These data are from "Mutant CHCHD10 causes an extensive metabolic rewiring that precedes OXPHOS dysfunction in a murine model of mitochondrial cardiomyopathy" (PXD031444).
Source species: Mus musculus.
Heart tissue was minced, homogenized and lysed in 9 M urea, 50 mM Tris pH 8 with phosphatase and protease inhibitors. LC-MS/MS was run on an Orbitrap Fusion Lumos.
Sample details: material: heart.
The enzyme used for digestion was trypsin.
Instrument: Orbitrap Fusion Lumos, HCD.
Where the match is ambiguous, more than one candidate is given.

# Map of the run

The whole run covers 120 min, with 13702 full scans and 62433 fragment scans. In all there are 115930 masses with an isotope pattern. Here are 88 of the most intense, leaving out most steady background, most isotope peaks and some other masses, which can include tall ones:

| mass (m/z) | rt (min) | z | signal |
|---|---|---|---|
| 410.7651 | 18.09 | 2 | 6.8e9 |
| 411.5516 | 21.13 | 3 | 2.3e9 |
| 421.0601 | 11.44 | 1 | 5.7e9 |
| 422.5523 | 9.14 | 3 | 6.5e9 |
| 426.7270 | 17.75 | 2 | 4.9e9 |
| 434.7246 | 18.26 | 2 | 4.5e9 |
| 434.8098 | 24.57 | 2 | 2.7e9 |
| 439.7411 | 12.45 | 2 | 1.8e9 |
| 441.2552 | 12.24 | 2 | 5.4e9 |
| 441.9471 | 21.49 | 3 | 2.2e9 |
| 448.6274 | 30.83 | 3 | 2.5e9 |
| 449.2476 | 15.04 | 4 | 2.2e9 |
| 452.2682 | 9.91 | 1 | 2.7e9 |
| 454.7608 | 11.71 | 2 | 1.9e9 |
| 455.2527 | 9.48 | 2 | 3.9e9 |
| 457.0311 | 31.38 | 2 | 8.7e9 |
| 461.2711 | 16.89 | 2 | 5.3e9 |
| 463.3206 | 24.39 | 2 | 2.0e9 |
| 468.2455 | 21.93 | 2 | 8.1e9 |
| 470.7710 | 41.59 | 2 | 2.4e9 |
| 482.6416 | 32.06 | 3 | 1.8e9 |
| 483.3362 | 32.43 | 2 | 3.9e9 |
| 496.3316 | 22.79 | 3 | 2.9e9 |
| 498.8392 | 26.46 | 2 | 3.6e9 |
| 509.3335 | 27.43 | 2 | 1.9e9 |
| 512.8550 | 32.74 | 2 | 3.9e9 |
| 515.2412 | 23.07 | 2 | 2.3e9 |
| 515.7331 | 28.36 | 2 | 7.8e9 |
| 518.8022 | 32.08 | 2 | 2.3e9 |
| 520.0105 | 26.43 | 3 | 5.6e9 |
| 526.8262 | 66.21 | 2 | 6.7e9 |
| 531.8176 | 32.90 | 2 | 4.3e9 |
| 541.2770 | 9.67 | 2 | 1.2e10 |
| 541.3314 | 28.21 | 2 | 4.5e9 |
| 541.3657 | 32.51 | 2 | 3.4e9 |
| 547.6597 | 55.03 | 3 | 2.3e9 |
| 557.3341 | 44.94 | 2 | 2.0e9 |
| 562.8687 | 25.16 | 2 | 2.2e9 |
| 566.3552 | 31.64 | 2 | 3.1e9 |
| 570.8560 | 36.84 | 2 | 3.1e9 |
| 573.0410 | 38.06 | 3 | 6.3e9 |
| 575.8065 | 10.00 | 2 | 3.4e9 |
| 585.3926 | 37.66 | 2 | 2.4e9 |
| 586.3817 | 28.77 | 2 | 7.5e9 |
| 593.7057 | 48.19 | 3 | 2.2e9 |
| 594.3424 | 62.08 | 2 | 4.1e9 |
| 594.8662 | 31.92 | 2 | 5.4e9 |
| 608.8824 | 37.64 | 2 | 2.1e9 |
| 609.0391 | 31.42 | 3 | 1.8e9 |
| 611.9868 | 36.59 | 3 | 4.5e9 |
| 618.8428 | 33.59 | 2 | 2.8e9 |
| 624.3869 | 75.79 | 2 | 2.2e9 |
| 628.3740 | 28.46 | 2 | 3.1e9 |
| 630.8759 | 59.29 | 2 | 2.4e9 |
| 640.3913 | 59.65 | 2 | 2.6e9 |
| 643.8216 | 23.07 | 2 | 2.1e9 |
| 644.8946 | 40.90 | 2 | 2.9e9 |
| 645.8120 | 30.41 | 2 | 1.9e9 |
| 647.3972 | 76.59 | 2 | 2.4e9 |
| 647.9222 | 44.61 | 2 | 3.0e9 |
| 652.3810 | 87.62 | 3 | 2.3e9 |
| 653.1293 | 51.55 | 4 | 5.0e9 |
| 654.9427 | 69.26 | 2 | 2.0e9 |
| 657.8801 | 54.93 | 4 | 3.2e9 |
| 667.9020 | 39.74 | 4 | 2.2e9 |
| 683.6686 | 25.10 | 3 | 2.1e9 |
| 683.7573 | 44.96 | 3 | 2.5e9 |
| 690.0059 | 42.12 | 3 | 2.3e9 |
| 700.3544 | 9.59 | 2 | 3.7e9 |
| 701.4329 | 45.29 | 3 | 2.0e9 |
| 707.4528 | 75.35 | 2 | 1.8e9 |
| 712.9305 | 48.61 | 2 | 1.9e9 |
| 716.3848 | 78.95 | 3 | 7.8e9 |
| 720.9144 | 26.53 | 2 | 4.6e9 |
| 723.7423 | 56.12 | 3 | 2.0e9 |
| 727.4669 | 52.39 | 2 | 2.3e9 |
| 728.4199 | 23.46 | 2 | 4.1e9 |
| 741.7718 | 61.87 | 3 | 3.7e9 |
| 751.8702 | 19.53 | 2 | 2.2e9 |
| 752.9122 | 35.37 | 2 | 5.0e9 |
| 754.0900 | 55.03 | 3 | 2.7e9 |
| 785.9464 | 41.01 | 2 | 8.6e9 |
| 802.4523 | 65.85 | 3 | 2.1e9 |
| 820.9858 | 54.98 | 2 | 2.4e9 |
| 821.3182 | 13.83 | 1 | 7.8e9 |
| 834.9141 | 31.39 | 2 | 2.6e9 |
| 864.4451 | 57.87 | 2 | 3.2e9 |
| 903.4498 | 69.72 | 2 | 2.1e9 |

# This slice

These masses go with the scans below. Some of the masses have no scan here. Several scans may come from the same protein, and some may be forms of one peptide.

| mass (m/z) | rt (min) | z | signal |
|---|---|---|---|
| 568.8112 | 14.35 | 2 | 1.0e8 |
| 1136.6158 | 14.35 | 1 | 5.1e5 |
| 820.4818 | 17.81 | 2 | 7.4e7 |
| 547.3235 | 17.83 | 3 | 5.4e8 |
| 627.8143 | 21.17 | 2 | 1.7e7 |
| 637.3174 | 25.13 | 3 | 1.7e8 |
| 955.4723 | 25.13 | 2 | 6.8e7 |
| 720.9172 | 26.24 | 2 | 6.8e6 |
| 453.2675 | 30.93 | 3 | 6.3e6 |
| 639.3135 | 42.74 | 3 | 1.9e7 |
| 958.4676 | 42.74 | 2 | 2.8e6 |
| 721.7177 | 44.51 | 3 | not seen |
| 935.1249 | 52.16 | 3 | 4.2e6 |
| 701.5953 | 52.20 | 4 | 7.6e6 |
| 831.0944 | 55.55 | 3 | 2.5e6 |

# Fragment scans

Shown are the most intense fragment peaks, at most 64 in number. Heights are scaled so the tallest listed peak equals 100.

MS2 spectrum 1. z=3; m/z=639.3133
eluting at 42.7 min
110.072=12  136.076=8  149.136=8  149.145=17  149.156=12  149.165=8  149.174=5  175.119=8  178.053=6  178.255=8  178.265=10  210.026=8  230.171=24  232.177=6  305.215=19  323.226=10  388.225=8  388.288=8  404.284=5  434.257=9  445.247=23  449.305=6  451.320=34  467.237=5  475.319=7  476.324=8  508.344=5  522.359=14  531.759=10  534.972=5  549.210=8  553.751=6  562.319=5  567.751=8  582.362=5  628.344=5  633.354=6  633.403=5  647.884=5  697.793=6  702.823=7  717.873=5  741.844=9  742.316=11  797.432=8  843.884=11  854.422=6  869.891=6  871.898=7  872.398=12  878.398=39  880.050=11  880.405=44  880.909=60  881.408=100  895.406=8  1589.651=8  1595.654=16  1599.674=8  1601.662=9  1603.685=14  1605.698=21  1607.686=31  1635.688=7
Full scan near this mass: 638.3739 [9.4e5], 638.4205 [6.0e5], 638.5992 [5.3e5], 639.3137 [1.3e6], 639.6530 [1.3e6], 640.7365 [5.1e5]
Fragment annotation: y1 at 451.320, y2 at 522.359, y6²⁺ at 531.759, y9²⁺ at 741.844, b1 at 434.257, b2 at 562.319, b4 at 854.422, Y immonium at 136.076, cleaved tag at 305.215
Plausible peptides:
  [TMTpro]-EQYEEEMEAK[TMTpro], carrying a sodium ion in place of a proton (+21.982 Da) at an undetermined site 40%
Protein: Myosin-6 (Myh6, Q02566), if the peptide is right

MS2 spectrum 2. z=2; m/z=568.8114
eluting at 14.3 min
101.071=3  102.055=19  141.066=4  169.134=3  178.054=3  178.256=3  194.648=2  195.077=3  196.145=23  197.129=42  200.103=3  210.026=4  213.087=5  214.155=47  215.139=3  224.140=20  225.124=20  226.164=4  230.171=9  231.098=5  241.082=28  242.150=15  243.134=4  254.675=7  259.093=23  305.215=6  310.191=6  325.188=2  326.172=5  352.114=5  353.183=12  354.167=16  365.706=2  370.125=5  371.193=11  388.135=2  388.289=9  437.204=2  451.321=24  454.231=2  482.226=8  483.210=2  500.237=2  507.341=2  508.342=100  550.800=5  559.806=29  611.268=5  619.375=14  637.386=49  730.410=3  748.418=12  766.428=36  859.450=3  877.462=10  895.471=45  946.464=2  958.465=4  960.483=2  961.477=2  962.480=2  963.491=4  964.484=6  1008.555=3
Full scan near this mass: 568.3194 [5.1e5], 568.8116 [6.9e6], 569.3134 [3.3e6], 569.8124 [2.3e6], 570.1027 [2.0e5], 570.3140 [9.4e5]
Fragment annotation: y1 at 451.321, y2 at 508.342, y3 at 637.386, y4 at 766.428, y5 at 895.471, y6 at 1008.555, b2 at 242.150, b3 at 371.193, b4 at 500.237, y3-H2O at 619.375, y4-H2O at 748.418, y5-H2O at 877.462, b2-H2O at 224.140, b2-NH3 at 225.124, b3-H2O at 353.183, b3-NH3 at 354.167, b4-H2O at 482.226, b4-NH3 at 483.210, b5-H2O at 611.268, a1 at 101.071, a2 at 214.155, precursor-H2O²⁺ at 559.806, int(LE-CO) at 215.139, int(EE-CO) at 231.098, int(EE-H2O) at 241.082, int(LE) at 243.134, int(EE) at 259.093, int(EEE-H2O) at 370.125, int(EEE) at 388.135, E immonium at 102.055, cleaved tag at 305.215
Plausible peptides:
  QLEEEGK[TMTpro] 99%
Protein: Myosin-6 (Myh6, Q02566)

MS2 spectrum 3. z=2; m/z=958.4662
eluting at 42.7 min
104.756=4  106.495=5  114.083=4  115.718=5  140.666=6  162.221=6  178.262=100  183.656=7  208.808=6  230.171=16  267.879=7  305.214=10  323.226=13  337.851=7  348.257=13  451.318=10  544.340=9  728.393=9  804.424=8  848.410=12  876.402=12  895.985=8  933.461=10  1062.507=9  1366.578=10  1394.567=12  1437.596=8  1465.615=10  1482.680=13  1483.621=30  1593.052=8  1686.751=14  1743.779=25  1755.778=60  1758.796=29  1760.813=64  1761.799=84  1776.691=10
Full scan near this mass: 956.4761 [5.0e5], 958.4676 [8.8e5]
Fragment annotation: y1 at 451.318, y4 at 804.424, y5 at 933.461, y6 at 1062.507, y9 at 1482.680, b8 at 1394.567, b9 at 1465.615, a8 at 1366.578, cleaved tag at 305.214
Plausible peptides:
  [TMTpro]-EQYEEEMEAK[TMTpro] with a sodium ion in place of a proton (+21.982 Da) (unlocalised) 40%
Protein: Myosin-6 (Myh6, Q02566), if the peptide is right

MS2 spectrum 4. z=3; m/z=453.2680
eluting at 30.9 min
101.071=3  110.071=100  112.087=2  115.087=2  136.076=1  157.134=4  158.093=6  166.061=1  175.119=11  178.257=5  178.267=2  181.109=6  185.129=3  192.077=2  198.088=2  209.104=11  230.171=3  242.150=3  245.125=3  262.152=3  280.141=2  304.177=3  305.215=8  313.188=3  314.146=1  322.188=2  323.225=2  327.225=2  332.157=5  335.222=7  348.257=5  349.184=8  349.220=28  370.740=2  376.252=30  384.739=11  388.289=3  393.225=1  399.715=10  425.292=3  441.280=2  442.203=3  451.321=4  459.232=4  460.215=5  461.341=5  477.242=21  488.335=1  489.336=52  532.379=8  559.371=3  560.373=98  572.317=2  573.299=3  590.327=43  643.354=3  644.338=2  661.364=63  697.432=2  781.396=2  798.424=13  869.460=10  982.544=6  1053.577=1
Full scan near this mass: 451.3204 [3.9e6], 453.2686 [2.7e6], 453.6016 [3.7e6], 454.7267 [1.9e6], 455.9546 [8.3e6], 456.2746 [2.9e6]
Fragment annotation: y1 at 175.119, y2 at 262.152, y3 at 349.184, y4 at 477.242, y5 at 590.327, y6 at 661.364, y7 at 798.424, y7²⁺ at 399.715, y8 at 869.460, y9 at 982.544, b1 at 376.252, b2 at 489.336, b3 at 560.373, b4 at 697.432, b4²⁺ at 349.220, b5²⁺ at 384.739, b6²⁺ at 441.280, y1-NH3 at 158.093, y2-NH3 at 245.125, y3-NH3 at 332.157, y4-H2O at 459.232, y4-NH3 at 460.215, y5-H2O at 572.317, y5-NH3 at 573.299, y6-H2O at 643.354, y6-NH3 at 644.338, y7-NH3 at 781.396, a1 at 348.257, a2 at 461.341, a3 at 532.379, int(LA-CO) at 157.134, int(AH-CO) at 181.109, int(LA) at 185.129, int(AH) at 209.104, int(LQ) at 242.150, int(AHA) at 280.141, int(ALQ) at 313.188, int(LAH) at 322.188, int(LAHA) at 393.225, Q immonium at 101.071, H immonium at 110.071, R-NH3 immonium at 112.087, cleaved tag at 305.215
Plausible peptides:
  [TMTpro]-ALAHALQSSR 99%
Protein: Myosin-6 (Myh6, Q02566) (or a close relative)

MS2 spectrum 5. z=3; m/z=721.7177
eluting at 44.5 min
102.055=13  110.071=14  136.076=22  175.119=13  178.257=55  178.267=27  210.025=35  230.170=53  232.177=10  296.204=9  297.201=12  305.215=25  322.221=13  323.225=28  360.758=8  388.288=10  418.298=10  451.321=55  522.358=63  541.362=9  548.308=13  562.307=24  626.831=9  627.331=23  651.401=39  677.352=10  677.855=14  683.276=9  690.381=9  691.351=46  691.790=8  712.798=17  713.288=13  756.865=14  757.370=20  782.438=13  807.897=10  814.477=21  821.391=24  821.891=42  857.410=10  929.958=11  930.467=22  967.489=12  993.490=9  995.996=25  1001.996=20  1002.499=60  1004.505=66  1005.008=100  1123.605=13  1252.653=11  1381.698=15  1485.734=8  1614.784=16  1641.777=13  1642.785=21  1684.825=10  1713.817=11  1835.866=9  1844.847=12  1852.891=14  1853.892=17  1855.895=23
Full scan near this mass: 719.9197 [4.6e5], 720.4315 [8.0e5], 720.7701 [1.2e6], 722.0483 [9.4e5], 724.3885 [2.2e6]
Fragment annotation: y1 at 451.321, y2 at 522.358, y3 at 651.401, y4 at 782.438, b1 at 418.298, b6 at 1123.605, b6²⁺ at 562.307, b7 at 1252.653, b7²⁺ at 626.831, b8 at 1381.698, b8²⁺ at 691.351, b9²⁺ at 756.865, b10 at 1641.777, b10²⁺ at 821.391, b4-NH3 at 814.477, E immonium at 102.055, Y immonium at 136.076, cleaved tag at 305.215, b9²⁺ 13C at 757.370, b10²⁺ 13C at 821.891, b10 13C at 1642.785
Plausible peptides:
  [TMTpro]-LREQYEEEMEAK[TMTpro] 99%
Protein: Myosin-6 (Myh6, Q02566)

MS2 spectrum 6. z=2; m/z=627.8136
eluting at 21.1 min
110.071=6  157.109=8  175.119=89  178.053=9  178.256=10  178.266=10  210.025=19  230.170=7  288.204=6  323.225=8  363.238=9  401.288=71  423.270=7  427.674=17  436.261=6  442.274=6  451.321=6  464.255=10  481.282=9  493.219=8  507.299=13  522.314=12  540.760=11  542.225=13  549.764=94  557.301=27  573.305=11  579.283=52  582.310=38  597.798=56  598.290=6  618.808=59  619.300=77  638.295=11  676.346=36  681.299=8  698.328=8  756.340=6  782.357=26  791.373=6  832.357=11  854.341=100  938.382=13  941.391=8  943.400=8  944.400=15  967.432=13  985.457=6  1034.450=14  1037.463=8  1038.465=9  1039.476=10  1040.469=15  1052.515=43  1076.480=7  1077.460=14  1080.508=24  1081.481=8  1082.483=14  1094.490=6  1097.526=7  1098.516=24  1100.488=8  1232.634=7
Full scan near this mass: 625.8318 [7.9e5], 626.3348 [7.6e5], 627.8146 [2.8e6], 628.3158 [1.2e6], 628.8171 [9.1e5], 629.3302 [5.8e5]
Fragment annotation: y1 at 175.119, y2 at 288.204, y3 at 401.288, y5 at 676.346, b1 at 442.274, b2 at 579.283, b4 at 854.341, b4²⁺ at 427.674, b5 at 967.432, b6 at 1080.508, b6²⁺ at 540.760, y1-H2O at 157.109, a6 at 1052.515, precursor-H2O²⁺ at 618.808, precursor-NH3²⁺ at 619.300, H immonium at 110.071
Plausible peptides:
  [TMTpro]-HDC[Carbamidomethyl]DLLR with a sodium ion in place of a proton (+21.982 Da); the site is not settled 90%
Protein: Myosin-6 (Myh6, Q02566) (or a close relative)

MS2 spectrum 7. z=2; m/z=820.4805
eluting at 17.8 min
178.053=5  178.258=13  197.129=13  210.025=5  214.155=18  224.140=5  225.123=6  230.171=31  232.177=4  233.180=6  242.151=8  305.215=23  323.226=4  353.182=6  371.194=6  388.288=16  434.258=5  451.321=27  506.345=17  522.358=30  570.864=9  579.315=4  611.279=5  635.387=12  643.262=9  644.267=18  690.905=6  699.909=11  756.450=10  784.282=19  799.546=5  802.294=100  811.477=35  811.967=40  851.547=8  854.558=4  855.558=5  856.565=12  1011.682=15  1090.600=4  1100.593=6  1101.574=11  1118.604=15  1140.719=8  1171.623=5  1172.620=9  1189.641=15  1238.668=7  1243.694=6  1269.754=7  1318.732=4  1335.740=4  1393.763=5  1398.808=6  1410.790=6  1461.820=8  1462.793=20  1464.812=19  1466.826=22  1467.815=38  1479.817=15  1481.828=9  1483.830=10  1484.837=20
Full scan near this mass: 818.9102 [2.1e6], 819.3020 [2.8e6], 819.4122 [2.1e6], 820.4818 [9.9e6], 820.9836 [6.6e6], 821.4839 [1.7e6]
Against scan 2, this peptide measures about 503.34 Da heavier. The peaks in common include that scan's b2, b3 and y1. Moved by the same mass: that scan's y2 to 1011.682 (y4 here), y3 to 1140.719 (y5 here), y5 to 1398.808 (y7 here).
Fragment annotation: y1 at 451.321, y2 at 522.358, y4 at 1011.682, y4²⁺ at 506.345, y5 at 1140.719, y5²⁺ at 570.864, y6²⁺ at 635.387, y7 at 1398.808, y7²⁺ at 699.909, y8²⁺ at 756.450, b2 at 242.151, b3 at 371.194, b7 at 1118.604, b8 at 1189.641, y7-H2O²⁺ at 690.905, b2-H2O at 224.140, b2-NH3 at 225.123, b3-H2O at 353.182, b7-H2O at 1100.593, b7-NH3 at 1101.574, b8-H2O at 1171.623, b8-NH3 at 1172.620, a2 at 214.155, precursor-H2O²⁺ at 811.477, precursor-NH3²⁺ at 811.967, cleaved tag at 305.215
Plausible peptides:
  QLEEEGK[TMTpro]AK[TMTpro] 99%
Protein: Myosin-6 (Myh6, Q02566)

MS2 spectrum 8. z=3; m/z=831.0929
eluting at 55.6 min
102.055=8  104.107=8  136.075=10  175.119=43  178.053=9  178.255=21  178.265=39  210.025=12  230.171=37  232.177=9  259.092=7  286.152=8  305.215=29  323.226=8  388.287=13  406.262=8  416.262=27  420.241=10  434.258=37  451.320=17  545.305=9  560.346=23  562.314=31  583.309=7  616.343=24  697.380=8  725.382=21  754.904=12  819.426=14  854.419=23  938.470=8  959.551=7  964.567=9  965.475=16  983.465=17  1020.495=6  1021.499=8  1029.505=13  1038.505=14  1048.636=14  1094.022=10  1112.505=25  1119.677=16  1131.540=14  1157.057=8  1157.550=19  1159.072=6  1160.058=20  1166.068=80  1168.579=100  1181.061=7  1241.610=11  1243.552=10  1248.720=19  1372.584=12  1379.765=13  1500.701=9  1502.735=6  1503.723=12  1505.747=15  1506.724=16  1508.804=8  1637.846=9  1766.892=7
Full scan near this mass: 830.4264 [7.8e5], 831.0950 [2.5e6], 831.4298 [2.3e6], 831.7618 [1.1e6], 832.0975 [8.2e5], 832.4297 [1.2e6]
Fragment annotation: y1 at 175.119, y3 at 416.262, y4 at 545.305, y5 at 616.343, y6 at 1048.636, y7 at 1119.677, y7²⁺ at 560.346, y8 at 1248.720, y9 at 1379.765, y10 at 1508.804, y10²⁺ at 754.904, y11 at 1637.846, y11²⁺ at 819.426, y12 at 1766.892, y13²⁺ at 965.475, y14²⁺ at 1029.505, b1 at 434.258, b2 at 562.314, b3 at 725.382, b4 at 854.419, b5 at 983.465, b6 at 1112.505, b7 at 1243.552, b8 at 1372.584, b10²⁺ at 938.470, b12²⁺ at 1038.505, b14²⁺ at 1159.072, y2-NH3 at 286.152, y14-H2O²⁺ at 1020.495, a1 at 406.262, a3 at 697.380, int(EE) at 259.092, E immonium at 102.055, Y immonium at 136.075, cleaved tag at 305.215
Plausible peptides:
  [TMTpro]-EQYEEEMEAK[TMTpro]AELQR 99%
Protein: Myosin-6 (Myh6, Q02566)

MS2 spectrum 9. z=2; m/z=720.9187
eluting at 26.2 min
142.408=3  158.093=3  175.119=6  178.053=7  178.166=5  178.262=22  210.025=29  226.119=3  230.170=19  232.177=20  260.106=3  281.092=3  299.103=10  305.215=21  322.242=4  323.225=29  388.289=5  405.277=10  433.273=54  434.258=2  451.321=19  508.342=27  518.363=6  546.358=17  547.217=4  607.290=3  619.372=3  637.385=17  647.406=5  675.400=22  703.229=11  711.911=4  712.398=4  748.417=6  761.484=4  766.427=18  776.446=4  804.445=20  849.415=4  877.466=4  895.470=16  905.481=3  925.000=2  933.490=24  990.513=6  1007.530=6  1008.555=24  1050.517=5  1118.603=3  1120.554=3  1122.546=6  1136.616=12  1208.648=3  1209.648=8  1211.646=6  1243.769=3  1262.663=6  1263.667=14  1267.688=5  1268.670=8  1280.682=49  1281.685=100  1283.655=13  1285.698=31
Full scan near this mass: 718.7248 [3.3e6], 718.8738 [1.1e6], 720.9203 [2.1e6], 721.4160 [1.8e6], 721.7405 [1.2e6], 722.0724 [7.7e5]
Compared with scan 2, this peptide measures about 304.21 Da heavier. Shared peaks include scan 2's y1, y2, y3, y4, y5 and y6. Shifted by that mass: that scan's b2 to 546.358, b3 to 675.400, b4 to 804.445.
Fragment annotation: y1 at 451.321, y2 at 508.342, y3 at 637.385, y4 at 766.427, y5 at 895.470, y6 at 1008.555, b1 at 433.273, b2 at 546.358, b3 at 675.400, b4 at 804.445, b5 at 933.490, b6 at 990.513, y3-H2O at 619.372, y4-H2O at 748.417, y5-H2O at 877.466, a1 at 405.277, a2 at 518.363, a3 at 647.406, a4 at 776.446, precursor-H2O²⁺ at 711.911, precursor-NH3²⁺ at 712.398, cleaved tag at 305.215
Plausible peptides:
  [TMTpro]-QLEEEGK[TMTpro] 90%
Protein: Myosin-6 (Myh6, Q02566)

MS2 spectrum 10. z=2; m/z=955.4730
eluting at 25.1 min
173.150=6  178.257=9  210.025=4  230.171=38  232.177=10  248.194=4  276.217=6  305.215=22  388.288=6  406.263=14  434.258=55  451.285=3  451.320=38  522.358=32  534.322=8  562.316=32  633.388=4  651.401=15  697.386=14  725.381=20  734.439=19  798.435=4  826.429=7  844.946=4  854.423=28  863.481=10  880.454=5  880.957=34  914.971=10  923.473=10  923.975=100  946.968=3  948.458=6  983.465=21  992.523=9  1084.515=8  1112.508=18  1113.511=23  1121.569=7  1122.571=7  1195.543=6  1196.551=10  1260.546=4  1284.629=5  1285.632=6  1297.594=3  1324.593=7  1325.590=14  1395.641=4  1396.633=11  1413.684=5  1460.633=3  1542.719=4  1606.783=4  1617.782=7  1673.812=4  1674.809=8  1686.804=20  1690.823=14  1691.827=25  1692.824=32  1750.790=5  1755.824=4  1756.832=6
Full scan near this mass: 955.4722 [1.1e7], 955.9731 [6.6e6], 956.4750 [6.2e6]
Compared with scan 5, the neutral mass is about 253.20 Da lighter. Recurring here: that scan's y1, y2 and y3.
Fragment annotation: y1 at 451.320, y2 at 522.358, y3 at 651.401, y4 at 798.435, b1 at 434.258, b2 at 562.316, b3 at 725.381, b4 at 854.423, b5 at 983.465, b6 at 1112.508, y3-H2O at 633.388, y4-CH4SO at 734.439, y5-CH4SO at 863.481, y6-CH4SO at 992.523, y7-CH4SO at 1121.569, y8-CH4SO at 1284.629, b7-CH4SO at 1195.543, b8-CH4SO at 1324.593, a1 at 406.263, a2 at 534.322, a3 at 697.386, a4 at 826.429, a6 at 1084.515, precursor-CH4SO²⁺ at 923.473, precursor-NH3²⁺ at 946.968, cleaved tag at 305.215, b6 13C at 1113.511, y7-CH4SO 13C at 1122.571, y8-CH4SO 13C at 1285.632
Plausible peptides:
  [TMTpro]-EQYEEEM[Oxidation]EAK[TMTpro] 99%
Protein: Myosin-6 (Myh6, Q02566)

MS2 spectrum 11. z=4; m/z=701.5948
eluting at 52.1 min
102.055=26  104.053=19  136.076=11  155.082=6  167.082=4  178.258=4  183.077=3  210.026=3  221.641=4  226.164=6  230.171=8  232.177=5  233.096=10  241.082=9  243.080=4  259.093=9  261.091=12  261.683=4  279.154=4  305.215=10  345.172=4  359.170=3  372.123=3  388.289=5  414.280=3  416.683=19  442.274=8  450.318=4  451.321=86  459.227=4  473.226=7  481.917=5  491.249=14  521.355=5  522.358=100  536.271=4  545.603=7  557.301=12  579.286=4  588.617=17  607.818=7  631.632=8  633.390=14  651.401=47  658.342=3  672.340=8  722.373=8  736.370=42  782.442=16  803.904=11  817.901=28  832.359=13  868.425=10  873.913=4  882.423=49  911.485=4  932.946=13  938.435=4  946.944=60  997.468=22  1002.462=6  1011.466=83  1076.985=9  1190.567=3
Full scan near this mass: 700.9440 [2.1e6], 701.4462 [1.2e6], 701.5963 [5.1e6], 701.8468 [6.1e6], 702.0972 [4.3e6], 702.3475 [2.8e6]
Relative to scan 5, the neutral mass is about 640.22 Da heavier. The peaks in common include that scan's y1, y2, y3 and y4. Moved by the same mass, divided by the ion's charge: that scan's b6²⁺ to 882.423 (b11²⁺ here), b7²⁺ to 946.944 (b12²⁺ here), b8²⁺ to 1011.466 (b13²⁺ here), b9²⁺ to 1076.985 (b14²⁺ here).
Fragment annotation: y1 at 451.321, y1²⁺ at 226.164, y2 at 522.358, y2²⁺ at 261.683, y3 at 651.401, y4 at 782.442, y5 at 911.485, b1 at 442.274, b1²⁺ at 221.641, b2 at 557.301, b2²⁺ at 279.154, b3²⁺ at 359.170, b4 at 832.359, b4²⁺ at 416.683, b5²⁺ at 473.226, b7²⁺ at 607.818, b8²⁺ at 672.340, b9²⁺ at 736.370, b9³⁺ at 491.249, b10²⁺ at 817.901, b10³⁺ at 545.603, b11²⁺ at 882.423, b11³⁺ at 588.617, b12²⁺ at 946.944, b12³⁺ at 631.632, b13²⁺ at 1011.466, b14²⁺ at 1076.985, y3-H2O at 633.390, b11-NH3²⁺ at 873.913, b12-NH3²⁺ at 938.435, b13-H2O²⁺ at 1002.462, a1 at 414.280, int(EM-CO) at 233.096, int(EE-H2O) at 241.082, int(EM-H2O) at 243.080, int(EE) at 259.093, int(EM) at 261.091, E immonium at 102.055, M immonium at 104.053, Y immonium at 136.076, cleaved tag at 305.215
Plausible peptides:
  [TMTpro]-HDC[Carbamidomethyl]DLLREQYEEEMEAK[TMTpro] 99%
Protein: Myosin-6 (Myh6, Q02566)

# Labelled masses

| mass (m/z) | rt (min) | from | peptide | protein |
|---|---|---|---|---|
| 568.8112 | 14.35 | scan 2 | QLEEEGK[TMTpro] | Myh6 |
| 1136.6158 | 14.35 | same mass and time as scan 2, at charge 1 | QLEEEGK[TMTpro] | Myh6 |
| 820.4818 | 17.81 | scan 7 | QLEEEGK[TMTpro]AK[TMTpro] | Myh6 |
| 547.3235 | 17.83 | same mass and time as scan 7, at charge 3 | QLEEEGK[TMTpro]AK[TMTpro] | Myh6 |
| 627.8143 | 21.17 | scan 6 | [TMTpro]-HDC[Carbamidomethyl]DLLR plus a sodium ion in place of a proton (+21.982 Da), site not determined | Myh6 (or a close relative) |
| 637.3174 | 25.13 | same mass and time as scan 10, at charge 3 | [TMTpro]-EQYEEEM[Oxidation]EAK[TMTpro] | Myh6 |
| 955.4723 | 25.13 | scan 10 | [TMTpro]-EQYEEEM[Oxidation]EAK[TMTpro] | Myh6 |
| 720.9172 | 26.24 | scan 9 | [TMTpro]-QLEEEGK[TMTpro] | Myh6 |
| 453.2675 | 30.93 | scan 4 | [TMTpro]-ALAHALQSSR | Myh6 (or a close relative) |
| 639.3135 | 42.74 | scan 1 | [TMTpro]-EQYEEEMEAK[TMTpro] with a sodium ion in place of a proton (+21.982 Da) (unlocalised) (only a guess) | Myh6, if the peptide is right |
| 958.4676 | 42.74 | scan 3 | [TMTpro]-EQYEEEMEAK[TMTpro], carrying a sodium ion in place of a proton (+21.982 Da) at an undetermined site (only a guess) | Myh6, if the peptide is right |
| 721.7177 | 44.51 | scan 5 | [TMTpro]-LREQYEEEMEAK[TMTpro] | Myh6 |
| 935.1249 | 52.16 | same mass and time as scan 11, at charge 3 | [TMTpro]-HDC[Carbamidomethyl]DLLREQYEEEMEAK[TMTpro] | Myh6 |
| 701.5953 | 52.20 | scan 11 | [TMTpro]-HDC[Carbamidomethyl]DLLREQYEEEMEAK[TMTpro] | Myh6 |
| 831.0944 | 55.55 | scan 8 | [TMTpro]-EQYEEEMEAK[TMTpro]AELQR | Myh6 |

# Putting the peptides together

- Scans 2, 4, 5, 6, 7, 8, 9, 10 and 11: 8 peptides of Myosin-6 (Myh6, Q02566). These scans cover residues 1320-1328 and 1330-1361 of its 1938 residues. 2 of the peptides could also come from a close relative. Scans 1 and 3 may belong here too.